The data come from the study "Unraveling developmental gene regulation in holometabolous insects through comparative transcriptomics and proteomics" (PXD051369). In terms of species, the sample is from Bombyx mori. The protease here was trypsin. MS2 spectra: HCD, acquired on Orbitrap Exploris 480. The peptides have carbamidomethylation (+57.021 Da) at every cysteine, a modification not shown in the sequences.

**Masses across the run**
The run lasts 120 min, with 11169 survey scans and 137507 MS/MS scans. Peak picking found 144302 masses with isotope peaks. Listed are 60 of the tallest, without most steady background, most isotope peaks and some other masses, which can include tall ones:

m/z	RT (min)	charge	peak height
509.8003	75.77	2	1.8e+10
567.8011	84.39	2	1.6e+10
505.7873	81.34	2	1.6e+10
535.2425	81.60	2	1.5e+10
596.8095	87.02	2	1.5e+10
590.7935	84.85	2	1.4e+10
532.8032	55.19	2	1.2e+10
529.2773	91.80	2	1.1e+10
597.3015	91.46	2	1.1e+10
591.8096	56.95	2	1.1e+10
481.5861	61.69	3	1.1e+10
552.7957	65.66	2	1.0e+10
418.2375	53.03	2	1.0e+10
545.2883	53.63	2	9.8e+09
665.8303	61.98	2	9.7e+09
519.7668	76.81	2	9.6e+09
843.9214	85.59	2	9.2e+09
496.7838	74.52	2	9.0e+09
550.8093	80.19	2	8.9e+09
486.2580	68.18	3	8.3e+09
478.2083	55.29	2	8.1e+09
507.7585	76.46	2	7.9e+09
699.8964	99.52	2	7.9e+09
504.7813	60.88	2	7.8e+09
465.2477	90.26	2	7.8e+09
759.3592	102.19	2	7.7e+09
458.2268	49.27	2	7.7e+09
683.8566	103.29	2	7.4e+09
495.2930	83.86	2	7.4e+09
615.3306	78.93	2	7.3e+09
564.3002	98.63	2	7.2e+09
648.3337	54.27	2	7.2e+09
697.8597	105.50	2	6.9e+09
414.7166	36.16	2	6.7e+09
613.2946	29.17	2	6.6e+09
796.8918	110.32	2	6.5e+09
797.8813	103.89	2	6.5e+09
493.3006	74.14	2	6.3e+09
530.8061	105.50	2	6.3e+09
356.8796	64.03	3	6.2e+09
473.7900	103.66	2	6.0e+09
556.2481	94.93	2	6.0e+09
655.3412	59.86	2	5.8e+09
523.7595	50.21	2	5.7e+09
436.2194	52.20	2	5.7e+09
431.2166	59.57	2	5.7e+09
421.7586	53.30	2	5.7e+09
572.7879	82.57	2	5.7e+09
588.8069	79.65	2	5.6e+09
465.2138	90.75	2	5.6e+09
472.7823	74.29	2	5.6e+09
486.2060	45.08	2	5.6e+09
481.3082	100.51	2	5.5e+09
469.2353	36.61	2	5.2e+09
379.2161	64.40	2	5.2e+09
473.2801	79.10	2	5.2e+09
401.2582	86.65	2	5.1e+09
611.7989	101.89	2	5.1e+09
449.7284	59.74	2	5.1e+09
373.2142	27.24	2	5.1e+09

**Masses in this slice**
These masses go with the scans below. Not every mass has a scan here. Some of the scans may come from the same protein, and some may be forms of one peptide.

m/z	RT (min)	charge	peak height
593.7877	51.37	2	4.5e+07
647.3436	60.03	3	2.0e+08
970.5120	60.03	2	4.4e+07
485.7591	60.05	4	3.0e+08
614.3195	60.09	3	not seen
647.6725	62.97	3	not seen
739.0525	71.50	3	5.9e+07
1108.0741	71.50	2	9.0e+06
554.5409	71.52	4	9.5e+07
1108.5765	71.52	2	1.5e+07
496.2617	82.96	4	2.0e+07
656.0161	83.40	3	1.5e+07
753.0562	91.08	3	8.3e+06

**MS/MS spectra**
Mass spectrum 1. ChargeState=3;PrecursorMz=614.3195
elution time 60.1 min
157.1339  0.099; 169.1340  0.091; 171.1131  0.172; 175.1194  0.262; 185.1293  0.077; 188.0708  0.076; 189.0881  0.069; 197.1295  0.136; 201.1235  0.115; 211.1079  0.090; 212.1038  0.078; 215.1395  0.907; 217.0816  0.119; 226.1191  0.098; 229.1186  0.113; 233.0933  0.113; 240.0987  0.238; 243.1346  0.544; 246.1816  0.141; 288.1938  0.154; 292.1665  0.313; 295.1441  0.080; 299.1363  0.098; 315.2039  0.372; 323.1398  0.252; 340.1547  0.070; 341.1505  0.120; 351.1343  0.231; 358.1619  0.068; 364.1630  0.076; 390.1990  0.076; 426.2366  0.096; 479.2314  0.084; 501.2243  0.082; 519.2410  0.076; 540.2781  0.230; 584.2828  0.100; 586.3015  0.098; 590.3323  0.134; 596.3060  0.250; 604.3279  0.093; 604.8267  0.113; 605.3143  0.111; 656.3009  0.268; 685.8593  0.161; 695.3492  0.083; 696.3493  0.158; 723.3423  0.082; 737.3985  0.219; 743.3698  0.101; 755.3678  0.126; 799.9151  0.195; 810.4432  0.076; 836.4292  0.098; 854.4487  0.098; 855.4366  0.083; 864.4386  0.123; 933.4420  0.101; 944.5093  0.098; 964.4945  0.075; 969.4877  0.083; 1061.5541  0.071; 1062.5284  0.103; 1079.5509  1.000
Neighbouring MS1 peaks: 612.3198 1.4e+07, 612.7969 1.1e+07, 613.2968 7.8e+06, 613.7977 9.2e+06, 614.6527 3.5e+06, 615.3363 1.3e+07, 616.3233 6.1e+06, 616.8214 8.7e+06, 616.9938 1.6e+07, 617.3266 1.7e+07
Potential peptides:
1) LELDYKPQVVHENEK (confidence 99%)
From: Beta-ureidopropionase (100329149, D2Y5R5)
Peak identities:
ion	m/z
int(LD-28)	201.1235
a2	215.1395
int(PQ)	226.1191
int(LD)	229.1186
b2	243.1346
int(YK)	292.1665
int(ELD)	358.1619
y3	390.1990
y4	519.2410
y9(2+)	540.2781
y10(2+)	604.3279
y10(2+) M+1	604.8267
y5	656.3009
y11(2+)	685.8593
y12(2+)	743.3698
y6	755.3678
y13(2+)	799.9151
y7-18	836.4292
y7	854.4487
y14-18(2+)	855.4366
y14(2+)	864.4386
y8-18	964.4945
y9-17	1062.5284
y9	1079.5509

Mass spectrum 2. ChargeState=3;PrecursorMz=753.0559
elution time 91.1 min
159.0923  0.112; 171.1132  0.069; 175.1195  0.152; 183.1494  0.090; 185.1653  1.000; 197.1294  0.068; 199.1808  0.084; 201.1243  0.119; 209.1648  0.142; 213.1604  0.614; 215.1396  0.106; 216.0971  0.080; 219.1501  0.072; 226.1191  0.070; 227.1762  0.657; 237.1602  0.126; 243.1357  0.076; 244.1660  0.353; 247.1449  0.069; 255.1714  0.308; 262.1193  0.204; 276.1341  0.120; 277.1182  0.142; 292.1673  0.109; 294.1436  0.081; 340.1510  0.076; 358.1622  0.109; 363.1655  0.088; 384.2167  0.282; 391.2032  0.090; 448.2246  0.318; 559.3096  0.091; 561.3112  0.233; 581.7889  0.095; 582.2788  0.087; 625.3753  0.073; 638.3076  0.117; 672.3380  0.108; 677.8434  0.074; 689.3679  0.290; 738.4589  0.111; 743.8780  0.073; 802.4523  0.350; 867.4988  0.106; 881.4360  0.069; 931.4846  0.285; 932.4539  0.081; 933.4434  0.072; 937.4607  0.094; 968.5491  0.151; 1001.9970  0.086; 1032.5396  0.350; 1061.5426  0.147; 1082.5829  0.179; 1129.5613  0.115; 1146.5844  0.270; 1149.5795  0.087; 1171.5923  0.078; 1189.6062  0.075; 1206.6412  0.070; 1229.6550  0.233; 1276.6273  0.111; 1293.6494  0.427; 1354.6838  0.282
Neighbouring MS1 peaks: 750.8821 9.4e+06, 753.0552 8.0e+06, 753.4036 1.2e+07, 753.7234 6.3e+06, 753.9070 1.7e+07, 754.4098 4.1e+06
Potential peptides:
1) [+42.0106]-VLELDYKPQVVHENEKQF (confidence 35%)
From: Beta-ureidopropionase (100329149, D2Y5R5), if the peptide is right
Peak identities:
ion	m/z
a2	227.1762
b2-18	237.1602
b2	255.1714
y2-18	276.1341
y2-17	277.1182
y2	294.1436
int(ELD-18)	340.1510
int(ELD)	358.1622
b3	384.2167
int(PQVVH)	561.3112
y11(2+)	677.8434
y15(2+)	937.4607
y16(2+)	1001.9970
y9	1129.5613
y11	1354.6838

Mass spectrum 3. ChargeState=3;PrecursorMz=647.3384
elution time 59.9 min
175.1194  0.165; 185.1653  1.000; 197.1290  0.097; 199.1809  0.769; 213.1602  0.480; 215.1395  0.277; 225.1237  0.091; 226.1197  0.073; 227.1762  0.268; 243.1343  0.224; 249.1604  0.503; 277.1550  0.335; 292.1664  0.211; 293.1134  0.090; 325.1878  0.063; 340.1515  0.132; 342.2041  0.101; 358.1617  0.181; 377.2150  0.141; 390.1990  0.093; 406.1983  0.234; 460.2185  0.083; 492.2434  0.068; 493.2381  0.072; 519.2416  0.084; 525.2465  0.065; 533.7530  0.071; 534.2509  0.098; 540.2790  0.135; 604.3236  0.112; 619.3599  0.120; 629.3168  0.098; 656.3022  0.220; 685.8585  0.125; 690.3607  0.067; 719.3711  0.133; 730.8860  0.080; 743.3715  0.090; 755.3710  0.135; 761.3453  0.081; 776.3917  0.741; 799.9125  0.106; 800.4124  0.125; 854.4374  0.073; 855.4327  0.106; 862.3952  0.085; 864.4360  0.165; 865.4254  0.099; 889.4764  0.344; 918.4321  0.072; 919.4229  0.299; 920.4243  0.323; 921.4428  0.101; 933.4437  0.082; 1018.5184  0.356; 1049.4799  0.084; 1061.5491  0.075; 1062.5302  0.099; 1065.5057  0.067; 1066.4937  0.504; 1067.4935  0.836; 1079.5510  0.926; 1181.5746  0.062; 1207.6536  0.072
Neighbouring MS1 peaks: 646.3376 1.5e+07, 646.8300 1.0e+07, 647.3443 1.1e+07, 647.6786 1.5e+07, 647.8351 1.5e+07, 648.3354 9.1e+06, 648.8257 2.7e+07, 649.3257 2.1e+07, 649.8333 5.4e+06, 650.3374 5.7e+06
Relative to scan 1, this peptide measures about 99.06 Da heavier. The peaks in common include that scan's y7, y9, y9(2+), y10(2+), y11(2+), y12(2+), y13(2+) and y14(2+).
Potential peptides:
1) VLELDYKPQVVHENEK (confidence 90%)
From: Beta-ureidopropionase (100329149, D2Y5R5)
Peak identities:
ion	m/z
a2	185.1653
b2	213.1602
int(PQV)	325.1878
int(ELD-18)	340.1515
b3	342.2041
int(ELD)	358.1617
y3	390.1990
y4	519.2416
y9(2+)	540.2790
y10(2+)	604.3236
y5	656.3022
y11(2+)	685.8585
int(PQVVHE)	690.3607
y12(2+)	743.3715
y6	755.3710
y13(2+)	799.9125
y13(2+) M+1	800.4124
y7	854.4374
y14-18(2+)	855.4327
y14(2+)	864.4360
y9-18	1061.5491
y9-17	1062.5302
y9	1079.5510
y10	1207.6536

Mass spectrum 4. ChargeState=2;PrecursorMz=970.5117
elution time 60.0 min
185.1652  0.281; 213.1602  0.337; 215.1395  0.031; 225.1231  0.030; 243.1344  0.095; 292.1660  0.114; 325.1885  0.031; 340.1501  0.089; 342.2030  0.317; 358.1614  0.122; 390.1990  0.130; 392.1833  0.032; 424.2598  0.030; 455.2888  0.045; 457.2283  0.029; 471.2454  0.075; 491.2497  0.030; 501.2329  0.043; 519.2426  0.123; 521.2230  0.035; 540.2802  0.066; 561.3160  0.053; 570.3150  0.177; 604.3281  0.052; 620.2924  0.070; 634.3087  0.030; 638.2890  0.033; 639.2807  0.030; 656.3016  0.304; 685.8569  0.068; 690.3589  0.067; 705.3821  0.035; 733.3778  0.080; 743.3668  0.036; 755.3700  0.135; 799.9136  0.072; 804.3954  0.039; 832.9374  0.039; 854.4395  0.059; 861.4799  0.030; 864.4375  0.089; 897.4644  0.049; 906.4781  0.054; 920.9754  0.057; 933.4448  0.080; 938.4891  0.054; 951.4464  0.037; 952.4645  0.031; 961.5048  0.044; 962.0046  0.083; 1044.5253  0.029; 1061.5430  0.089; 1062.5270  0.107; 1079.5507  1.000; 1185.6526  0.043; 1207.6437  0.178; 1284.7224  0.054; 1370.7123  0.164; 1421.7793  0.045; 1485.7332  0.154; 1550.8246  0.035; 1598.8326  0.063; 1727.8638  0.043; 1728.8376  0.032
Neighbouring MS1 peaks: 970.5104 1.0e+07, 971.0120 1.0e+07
Same neutral mass as scan 3, at another charge and at about the same time. Shared peaks include that scan's y9, y9(2+), y10, y10(2+), y11(2+), y12(2+), y13(2+) and y14(2+).
Potential peptides:
1) VLELDYKPQVVHENEK (confidence 99%)
From: Beta-ureidopropionase (100329149, D2Y5R5)
Peak identities:
ion	m/z
a2	185.1652
b2	213.1602
int(LE-28)	215.1395
int(LE-18)	225.1231
int(LE)	243.1344
int(YK)	292.1660
int(PQV)	325.1885
int(ELD-18)	340.1501
b3	342.2030
int(ELD)	358.1614
y3	390.1990
int(LDY)	392.1833
int(PQVV)	424.2598
b4	455.2888
int(LELD)	471.2454
y4-18	501.2329
y4	519.2426
int(ELDY)	521.2230
y9(2+)	540.2802
int(PQVVH)	561.3160
b5	570.3150
y10(2+)	604.3281
y5-18	638.2890
y5-17	639.2807
y5	656.3016
y11(2+)	685.8569
int(PQVVHE)	690.3589
a6	705.3821
b6	733.3778
y12(2+)	743.3668
y6	755.3700
y13(2+)	799.9136
b14(2+)	832.9374
y7	854.4395
b7	861.4799
y14(2+)	864.4375
b15(2+)	897.4644
y15(2+)	920.9754
precursor-18(2+)	961.5048
precursor-17(2+)	962.0046
y9-18	1061.5430
y9-17	1062.5270
y9	1079.5507
b10	1185.6526
y10	1207.6437
b11	1284.7224
y11	1370.7123
b12	1421.7793
y12	1485.7332
b13	1550.8246
y13	1598.8326
y14	1727.8638

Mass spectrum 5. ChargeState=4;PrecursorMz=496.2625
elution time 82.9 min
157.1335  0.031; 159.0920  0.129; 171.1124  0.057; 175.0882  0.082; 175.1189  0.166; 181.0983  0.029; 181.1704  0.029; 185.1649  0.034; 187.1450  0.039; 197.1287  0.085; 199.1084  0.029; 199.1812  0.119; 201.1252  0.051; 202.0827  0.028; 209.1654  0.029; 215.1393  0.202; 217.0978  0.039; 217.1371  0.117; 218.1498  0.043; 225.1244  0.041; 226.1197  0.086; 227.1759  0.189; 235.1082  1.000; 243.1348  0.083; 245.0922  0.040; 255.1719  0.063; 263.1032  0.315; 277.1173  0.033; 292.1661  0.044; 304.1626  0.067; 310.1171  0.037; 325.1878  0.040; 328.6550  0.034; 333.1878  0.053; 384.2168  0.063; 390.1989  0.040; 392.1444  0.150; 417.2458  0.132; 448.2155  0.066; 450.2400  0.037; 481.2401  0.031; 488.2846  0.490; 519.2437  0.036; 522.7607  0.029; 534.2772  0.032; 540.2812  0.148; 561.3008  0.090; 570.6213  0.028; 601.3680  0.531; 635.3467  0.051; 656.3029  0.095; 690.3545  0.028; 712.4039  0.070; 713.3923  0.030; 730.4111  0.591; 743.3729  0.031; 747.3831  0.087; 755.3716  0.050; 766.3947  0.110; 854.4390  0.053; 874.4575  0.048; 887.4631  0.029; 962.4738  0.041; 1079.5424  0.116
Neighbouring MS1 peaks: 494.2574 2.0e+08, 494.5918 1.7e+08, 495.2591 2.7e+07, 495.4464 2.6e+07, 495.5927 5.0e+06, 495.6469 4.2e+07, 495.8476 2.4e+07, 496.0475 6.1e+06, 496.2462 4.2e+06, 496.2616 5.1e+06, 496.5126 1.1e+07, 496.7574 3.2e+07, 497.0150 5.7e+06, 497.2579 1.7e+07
Potential peptides:
1) [+42.0106]-VLELDYKPQVVHENEK (confidence 40%)
From: Beta-ureidopropionase (100329149, D2Y5R5), if the peptide is right
Peak identities:
ion	m/z
a2	227.1759
b2	255.1719
y5(2+)	328.6550
b3	384.2168
y3	390.1989
y4	519.2437
y9(2+)	540.2812
y5	656.3029
y12(2+)	743.3729
y6	755.3716
y7	854.4390
y9	1079.5424

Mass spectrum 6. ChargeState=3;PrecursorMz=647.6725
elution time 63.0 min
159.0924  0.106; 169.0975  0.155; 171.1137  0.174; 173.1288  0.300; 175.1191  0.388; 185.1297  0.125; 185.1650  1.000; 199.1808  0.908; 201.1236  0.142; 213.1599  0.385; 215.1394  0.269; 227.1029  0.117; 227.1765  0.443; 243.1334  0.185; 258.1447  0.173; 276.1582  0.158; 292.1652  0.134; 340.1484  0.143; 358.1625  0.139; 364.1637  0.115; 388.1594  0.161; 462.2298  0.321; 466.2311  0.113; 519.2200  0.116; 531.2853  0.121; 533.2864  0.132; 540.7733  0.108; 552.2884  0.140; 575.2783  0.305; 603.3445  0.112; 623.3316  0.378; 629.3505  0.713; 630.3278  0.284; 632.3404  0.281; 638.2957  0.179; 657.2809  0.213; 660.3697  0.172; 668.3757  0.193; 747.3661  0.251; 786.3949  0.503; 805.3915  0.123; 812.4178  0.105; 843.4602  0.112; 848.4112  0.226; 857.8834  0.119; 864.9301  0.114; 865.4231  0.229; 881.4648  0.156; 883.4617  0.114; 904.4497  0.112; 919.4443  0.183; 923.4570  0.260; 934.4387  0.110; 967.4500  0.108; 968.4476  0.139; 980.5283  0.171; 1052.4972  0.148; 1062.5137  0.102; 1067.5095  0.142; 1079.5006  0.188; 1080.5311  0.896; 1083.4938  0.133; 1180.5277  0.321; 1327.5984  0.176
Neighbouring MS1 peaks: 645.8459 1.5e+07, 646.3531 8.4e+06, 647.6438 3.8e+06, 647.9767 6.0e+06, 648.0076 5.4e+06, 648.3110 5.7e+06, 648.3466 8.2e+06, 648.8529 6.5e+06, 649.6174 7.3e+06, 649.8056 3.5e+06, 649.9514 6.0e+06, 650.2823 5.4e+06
Potential peptides:
1) VLELDYKPQVVHEN[+0.9840]EK (confidence 35%)
From: Beta-ureidopropionase (100329149, D2Y5R5), if the peptide is right
Peak identities:
ion	m/z
a2	185.1650
b2	213.1599
y2-18	258.1447
y2	276.1582
int(ELD-18)	340.1484
int(ELD)	358.1625
y9(2+)	540.7733
y5	657.2809
b7-18	843.4602
y14(2+)	864.9301
y9-18	1062.5137
y9	1080.5311

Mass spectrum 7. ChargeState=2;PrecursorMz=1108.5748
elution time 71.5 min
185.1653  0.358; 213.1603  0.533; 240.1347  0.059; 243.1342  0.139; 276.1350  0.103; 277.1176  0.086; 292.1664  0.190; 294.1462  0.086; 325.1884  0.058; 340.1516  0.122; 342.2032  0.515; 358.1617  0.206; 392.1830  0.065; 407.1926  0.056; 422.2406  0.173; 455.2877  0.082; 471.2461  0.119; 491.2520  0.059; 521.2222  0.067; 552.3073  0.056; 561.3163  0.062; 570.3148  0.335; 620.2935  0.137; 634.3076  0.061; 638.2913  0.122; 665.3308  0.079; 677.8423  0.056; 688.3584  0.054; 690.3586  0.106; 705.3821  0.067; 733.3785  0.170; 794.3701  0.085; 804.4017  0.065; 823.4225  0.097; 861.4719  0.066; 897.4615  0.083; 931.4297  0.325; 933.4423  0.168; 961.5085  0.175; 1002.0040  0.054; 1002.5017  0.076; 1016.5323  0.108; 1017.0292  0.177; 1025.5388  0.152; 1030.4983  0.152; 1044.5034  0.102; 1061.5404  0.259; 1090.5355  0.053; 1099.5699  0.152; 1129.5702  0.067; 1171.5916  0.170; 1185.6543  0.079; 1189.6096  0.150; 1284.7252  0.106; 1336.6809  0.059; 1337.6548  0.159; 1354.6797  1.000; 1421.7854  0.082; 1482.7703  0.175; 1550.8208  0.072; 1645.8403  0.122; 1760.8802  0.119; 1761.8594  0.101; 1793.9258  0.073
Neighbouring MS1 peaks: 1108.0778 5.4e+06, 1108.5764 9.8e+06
Potential peptides:
1) VLELDYKPQVVHENEKQF at M+1 (confidence 99%)
From: Beta-ureidopropionase (100329149, D2Y5R5)
Peak identities:
ion	m/z
a2	185.1653
b2	213.1603
int(LE)	243.1342
y2-18	276.1350
y2-17	277.1176
int(YK)	292.1664
y2	294.1462
int(PQV)	325.1884
int(ELD-18)	340.1516
b3	342.2032
int(ELD)	358.1617
int(LDY)	392.1830
int(DYK)	407.1926
y3	422.2406
b4	455.2877
int(LELD)	471.2461
int(ELDY)	521.2222
b5-18	552.3073
int(PQVVH)	561.3163
b5	570.3148
y5	665.3308
y11(2+)	677.8423
int(PQVVHE)	690.3586
a6	705.3821
b6	733.3785
y6	794.3701
y13(2+)	823.4225
b7	861.4719
b15(2+)	897.4615
y7	931.4297
b16(2+)	961.5085
y16(2+)	1002.0040
y16(2+) M+1	1002.5017
b17-18(2+)	1016.5323
b17-17(2+)	1017.0292
b17(2+)	1025.5388
y8	1030.4983
precursor-17(2+)	1099.5699
y9	1129.5702
b10	1185.6543
b11	1284.7252
y11-17	1337.6548
y11	1354.6797
b12	1421.7854
y12	1482.7703
b13	1550.8208
y13	1645.8403
y14	1760.8802
b15	1793.9258

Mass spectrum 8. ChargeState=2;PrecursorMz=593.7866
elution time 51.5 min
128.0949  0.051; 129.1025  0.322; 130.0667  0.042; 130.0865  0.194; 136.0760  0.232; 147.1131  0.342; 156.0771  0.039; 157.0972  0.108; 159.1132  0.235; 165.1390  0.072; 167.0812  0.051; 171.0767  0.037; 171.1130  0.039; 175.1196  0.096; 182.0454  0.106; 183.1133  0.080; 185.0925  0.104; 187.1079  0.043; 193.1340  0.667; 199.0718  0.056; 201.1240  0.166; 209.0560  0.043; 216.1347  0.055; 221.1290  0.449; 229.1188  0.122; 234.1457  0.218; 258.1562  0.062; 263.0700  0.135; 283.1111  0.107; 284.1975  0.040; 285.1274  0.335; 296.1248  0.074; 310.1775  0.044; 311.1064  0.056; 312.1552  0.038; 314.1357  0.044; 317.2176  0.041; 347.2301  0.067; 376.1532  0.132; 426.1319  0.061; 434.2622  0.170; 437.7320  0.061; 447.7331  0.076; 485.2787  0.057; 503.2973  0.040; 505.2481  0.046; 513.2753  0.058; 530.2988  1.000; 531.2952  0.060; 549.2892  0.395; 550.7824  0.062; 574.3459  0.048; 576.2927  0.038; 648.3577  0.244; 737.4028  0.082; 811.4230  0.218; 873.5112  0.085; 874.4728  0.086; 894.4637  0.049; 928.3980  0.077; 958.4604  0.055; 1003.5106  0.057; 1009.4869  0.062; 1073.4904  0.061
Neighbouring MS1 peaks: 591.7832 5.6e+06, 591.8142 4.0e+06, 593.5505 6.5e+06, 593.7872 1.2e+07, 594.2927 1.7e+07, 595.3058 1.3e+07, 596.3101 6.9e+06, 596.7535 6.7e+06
Potential peptides:
1) LDM[+15.9949]YVN[+0.9840]SLSK (confidence 99%)
From: Beta-ureidopropionase (100329149, D2Y5R5)
Peak identities:
ion	m/z
y1-18	129.1025
y1-17	130.0865
immonium Y	136.0760
y1	147.1131
a2	201.1240
y2-18	216.1347
b2	229.1188
y2	234.1457
b3-64	312.1552
y3	347.2301
b3	376.1532
int(DM[+15.9949]Y)	426.1319
y4	434.2622
y5	549.2892
y6	648.3577
y7	811.4230
y8-64	894.4637
y8	958.4604
y9-64	1009.4869
y9	1073.4904

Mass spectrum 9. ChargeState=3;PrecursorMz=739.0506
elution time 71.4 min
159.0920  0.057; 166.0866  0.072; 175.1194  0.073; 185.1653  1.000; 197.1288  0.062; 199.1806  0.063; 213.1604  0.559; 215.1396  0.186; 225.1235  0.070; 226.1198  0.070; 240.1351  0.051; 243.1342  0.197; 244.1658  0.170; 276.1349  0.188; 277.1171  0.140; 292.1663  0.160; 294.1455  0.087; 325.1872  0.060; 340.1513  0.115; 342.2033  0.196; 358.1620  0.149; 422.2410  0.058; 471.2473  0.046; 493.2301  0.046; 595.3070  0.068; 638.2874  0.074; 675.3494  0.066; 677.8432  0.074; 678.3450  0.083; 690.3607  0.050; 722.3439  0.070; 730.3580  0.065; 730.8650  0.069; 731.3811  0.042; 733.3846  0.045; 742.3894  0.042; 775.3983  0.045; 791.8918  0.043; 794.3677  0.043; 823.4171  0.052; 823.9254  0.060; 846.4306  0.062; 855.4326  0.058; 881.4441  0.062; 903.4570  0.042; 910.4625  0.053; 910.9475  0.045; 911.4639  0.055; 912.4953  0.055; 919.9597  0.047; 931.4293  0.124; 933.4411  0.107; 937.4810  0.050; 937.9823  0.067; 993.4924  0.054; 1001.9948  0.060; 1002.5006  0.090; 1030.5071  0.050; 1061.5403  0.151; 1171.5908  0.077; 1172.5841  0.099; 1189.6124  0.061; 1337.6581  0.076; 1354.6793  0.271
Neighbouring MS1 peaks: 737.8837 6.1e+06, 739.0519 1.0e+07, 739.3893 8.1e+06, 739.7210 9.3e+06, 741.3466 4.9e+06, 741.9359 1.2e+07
Against scan 4, the neutral mass is about 275.12 Da heavier. Recurring here: scan 4's b2, b3 and b6. Moved by the same mass, divided by the ion's charge: scan 4's y4 to 794.3677 (y6 here), y5 to 931.4293 (y7 here), y6 to 1030.5071 (y8 here), y9 to 1354.6793 (y11 here), y9(2+) to 677.8432 (y11(2+) here).
Potential peptides:
1) VLELDYKPQVVHENEKQF (confidence 99%)
From: Beta-ureidopropionase (100329149, D2Y5R5)
Peak identities:
ion	m/z
y1	166.0866
a2	185.1653
b2	213.1604
int(LE-28)	215.1396
int(LE-18)	225.1235
int(PQ)	226.1198
int(LE)	243.1342
y2-18	276.1349
y2-17	277.1171
int(YK)	292.1663
y2	294.1455
int(PQV)	325.1872
int(ELD-18)	340.1513
b3	342.2033
int(ELD)	358.1620
y3	422.2410
int(LELD)	471.2473
y11(2+)	677.8432
y11(2+) M+1	678.3450
int(PQVVHE)	690.3607
b6	733.3846
y6	794.3677
y13(2+)	823.4171
b14-18(2+)	823.9254
y7	931.4293
y15(2+)	937.4810
y15(2+) M+1	937.9823
y16-17(2+)	993.4924
y16(2+)	1001.9948
y16(2+) M+1	1002.5006
y8	1030.5071
y11-17	1337.6581
y11	1354.6793

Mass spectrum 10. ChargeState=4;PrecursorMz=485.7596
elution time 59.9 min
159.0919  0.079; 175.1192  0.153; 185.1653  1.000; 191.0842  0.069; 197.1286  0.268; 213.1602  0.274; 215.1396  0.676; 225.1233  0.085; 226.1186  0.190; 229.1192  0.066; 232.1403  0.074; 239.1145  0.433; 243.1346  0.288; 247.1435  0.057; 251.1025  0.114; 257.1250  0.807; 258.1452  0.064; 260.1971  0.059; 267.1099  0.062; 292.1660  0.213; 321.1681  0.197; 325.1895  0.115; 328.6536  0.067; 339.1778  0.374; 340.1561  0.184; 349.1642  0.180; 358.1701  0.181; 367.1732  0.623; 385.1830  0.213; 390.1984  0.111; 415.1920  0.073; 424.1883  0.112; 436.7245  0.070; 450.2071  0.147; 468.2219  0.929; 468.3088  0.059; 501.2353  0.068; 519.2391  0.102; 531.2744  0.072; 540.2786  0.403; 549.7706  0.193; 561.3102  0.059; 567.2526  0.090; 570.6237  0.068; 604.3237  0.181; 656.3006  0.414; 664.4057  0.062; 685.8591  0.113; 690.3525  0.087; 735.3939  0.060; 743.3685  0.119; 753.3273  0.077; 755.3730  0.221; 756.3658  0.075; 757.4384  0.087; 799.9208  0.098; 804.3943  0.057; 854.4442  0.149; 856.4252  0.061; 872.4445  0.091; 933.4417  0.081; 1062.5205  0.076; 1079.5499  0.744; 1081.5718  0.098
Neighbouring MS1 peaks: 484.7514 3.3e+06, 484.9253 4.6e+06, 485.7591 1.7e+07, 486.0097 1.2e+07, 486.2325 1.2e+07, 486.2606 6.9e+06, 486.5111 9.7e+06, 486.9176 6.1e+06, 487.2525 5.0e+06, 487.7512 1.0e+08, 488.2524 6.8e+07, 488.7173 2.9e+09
The same neutral mass as scan 4, in a different charge state and at about the same time. Recurring here: that scan's y6, y7, y9, y9(2+), y10(2+), y11(2+), y12(2+) and y13(2+).
Potential peptides:
1) VLELDYKPQVVHENEK (confidence 99%)
From: Beta-ureidopropionase (100329149, D2Y5R5)
Peak identities:
ion	m/z
a2	185.1653
b2	213.1602
y2-18	258.1452
int(PQV)	325.1895
y5(2+)	328.6536
y3	390.1984
y4-18	501.2353
y4	519.2391
y9-18(2+)	531.2744
y9(2+)	540.2786
y10(2+)	604.3237
y5	656.3006
y11(2+)	685.8591
y12(2+)	743.3685
y6	755.3730
y13(2+)	799.9208
y7	854.4442
y9-17	1062.5205
y9	1079.5499

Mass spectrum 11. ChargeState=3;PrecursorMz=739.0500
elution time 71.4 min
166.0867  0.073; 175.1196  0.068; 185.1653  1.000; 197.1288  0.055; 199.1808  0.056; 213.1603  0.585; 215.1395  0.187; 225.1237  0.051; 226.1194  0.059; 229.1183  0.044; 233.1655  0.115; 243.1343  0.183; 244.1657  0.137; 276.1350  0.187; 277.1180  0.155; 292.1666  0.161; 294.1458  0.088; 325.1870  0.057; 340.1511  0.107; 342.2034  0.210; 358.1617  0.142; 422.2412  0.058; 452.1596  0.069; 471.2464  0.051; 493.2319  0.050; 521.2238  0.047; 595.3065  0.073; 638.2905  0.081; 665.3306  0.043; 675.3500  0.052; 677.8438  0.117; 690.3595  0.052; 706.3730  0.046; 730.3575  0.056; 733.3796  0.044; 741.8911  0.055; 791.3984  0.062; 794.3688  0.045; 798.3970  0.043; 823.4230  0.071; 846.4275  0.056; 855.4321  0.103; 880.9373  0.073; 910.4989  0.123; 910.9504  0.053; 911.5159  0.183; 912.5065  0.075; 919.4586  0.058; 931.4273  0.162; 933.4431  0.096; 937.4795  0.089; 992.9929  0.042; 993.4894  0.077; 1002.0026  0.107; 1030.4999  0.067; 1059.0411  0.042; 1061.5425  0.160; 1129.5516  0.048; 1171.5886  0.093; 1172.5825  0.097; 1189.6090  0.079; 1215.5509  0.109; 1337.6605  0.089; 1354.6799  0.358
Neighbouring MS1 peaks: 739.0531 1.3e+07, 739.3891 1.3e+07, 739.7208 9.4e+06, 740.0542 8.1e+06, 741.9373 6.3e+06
The same precursor as scan 9 and at about the same time. Shared peaks include scan 9's y6, y7, y8, y11, y11(2+), y13(2+), y15(2+) and y16(2+).
Potential peptides:
1) VLELDYKPQVVHENEKQF (confidence 99%)
From: Beta-ureidopropionase (100329149, D2Y5R5)
Peak identities:
ion	m/z
y1	166.0867
a2	185.1653
b2	213.1603
int(LE-28)	215.1395
int(LE-18)	225.1237
int(PQ)	226.1194
int(LD)	229.1183
int(LE)	243.1343
y2-18	276.1350
y2-17	277.1180
int(YK)	292.1666
y2	294.1458
int(PQV)	325.1870
int(ELD-18)	340.1511
b3	342.2034
int(ELD)	358.1617
y3	422.2412
int(LELD)	471.2464
int(ELDY)	521.2238
y5	665.3306
y11(2+)	677.8438
int(PQVVHE)	690.3595
b6	733.3796
y12(2+)	741.8911
y6	794.3688
y13(2+)	823.4230
y14(2+)	880.9373
y7	931.4273
y15(2+)	937.4795
y16-18(2+)	992.9929
y16-17(2+)	993.4894
y16(2+)	1002.0026
y8	1030.4999
y11-17	1337.6605
y11	1354.6799

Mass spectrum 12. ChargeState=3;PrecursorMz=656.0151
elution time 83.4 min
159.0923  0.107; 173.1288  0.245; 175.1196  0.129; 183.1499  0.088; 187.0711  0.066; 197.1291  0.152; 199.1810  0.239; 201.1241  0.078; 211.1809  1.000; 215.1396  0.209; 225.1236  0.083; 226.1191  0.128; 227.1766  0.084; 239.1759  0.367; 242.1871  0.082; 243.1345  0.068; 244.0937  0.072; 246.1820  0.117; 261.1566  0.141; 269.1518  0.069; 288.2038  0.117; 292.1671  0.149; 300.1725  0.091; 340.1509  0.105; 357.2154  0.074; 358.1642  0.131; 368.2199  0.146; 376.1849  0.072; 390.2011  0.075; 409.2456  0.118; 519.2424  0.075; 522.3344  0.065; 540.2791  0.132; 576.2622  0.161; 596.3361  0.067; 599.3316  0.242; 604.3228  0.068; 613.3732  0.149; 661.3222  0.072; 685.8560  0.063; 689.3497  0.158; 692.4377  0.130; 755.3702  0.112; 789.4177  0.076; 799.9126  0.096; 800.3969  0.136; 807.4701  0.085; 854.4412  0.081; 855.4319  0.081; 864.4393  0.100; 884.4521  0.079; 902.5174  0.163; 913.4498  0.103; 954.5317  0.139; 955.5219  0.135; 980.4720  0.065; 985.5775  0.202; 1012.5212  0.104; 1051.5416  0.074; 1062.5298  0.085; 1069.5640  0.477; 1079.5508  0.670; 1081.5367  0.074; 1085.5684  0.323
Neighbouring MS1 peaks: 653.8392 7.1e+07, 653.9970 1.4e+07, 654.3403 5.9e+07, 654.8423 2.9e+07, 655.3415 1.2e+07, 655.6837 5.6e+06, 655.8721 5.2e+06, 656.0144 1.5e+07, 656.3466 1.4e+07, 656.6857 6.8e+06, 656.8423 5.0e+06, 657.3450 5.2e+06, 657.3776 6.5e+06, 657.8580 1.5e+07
Against scan 10, the neutral mass is about 26.01 Da heavier. The peaks in common include that scan's y4, y6, y7, y9, y9(2+), y10(2+), y11(2+) and y13(2+). Moved by the same mass: scan 10's b2 to 239.1759.
Potential peptides:
1) [+26.0157]-VLELDYKPQVVHENEK (confidence 80%)
From: Beta-ureidopropionase (100329149, D2Y5R5), if the peptide is right
Peak identities:
ion	m/z
a2	211.1809
b2	239.1759
int(ELD-18)	340.1509
int(ELD)	358.1642
b3	368.2199
y3	390.2011
y4	519.2424
y9(2+)	540.2791
b5	596.3361
y10(2+)	604.3228
y11(2+)	685.8560
y6	755.3702
y13(2+)	799.9126
y7	854.4412
y14-18(2+)	855.4319
y14(2+)	864.4393
y9-17	1062.5298
y9	1079.5508

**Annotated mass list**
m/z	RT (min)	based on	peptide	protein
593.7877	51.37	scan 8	LDM[+15.9949]YVN[+0.9840]SLSK	Beta-ureidopropionase (D2Y5R5)
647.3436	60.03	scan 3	VLELDYKPQVVHENEK	Beta-ureidopropionase (D2Y5R5)
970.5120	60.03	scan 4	VLELDYKPQVVHENEK	Beta-ureidopropionase (D2Y5R5)
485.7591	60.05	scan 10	VLELDYKPQVVHENEK	Beta-ureidopropionase (D2Y5R5)
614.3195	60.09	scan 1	LELDYKPQVVHENEK	Beta-ureidopropionase (D2Y5R5)
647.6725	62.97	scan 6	VLELDYKPQVVHEN[+0.9840]EK (only a guess)	Beta-ureidopropionase (D2Y5R5), if the peptide is right
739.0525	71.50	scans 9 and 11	VLELDYKPQVVHENEKQF	Beta-ureidopropionase (D2Y5R5)
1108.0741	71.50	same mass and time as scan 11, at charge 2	VLELDYKPQVVHENEKQF	Beta-ureidopropionase (D2Y5R5)
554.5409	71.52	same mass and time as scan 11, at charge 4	VLELDYKPQVVHENEKQF	Beta-ureidopropionase (D2Y5R5)
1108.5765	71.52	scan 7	VLELDYKPQVVHENEKQF at M+1	Beta-ureidopropionase (D2Y5R5)
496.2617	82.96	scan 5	[+42.0106]-VLELDYKPQVVHENEK (only a guess)	Beta-ureidopropionase (D2Y5R5), if the peptide is right
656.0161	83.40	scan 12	[+26.0157]-VLELDYKPQVVHENEK (uncertain)	Beta-ureidopropionase (D2Y5R5), if the peptide is right
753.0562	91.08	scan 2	[+42.0106]-VLELDYKPQVVHENEKQF (only a guess)	Beta-ureidopropionase (D2Y5R5), if the peptide is right

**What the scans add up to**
- Scans 1, 3, 4, 7, 8, 9, 10 and 11: 4 peptides of Beta-ureidopropionase (100329149, D2Y5R5). These scans cover residues 364-391 of its 391 residues. Scans 2, 5, 6 and 12 may belong here too.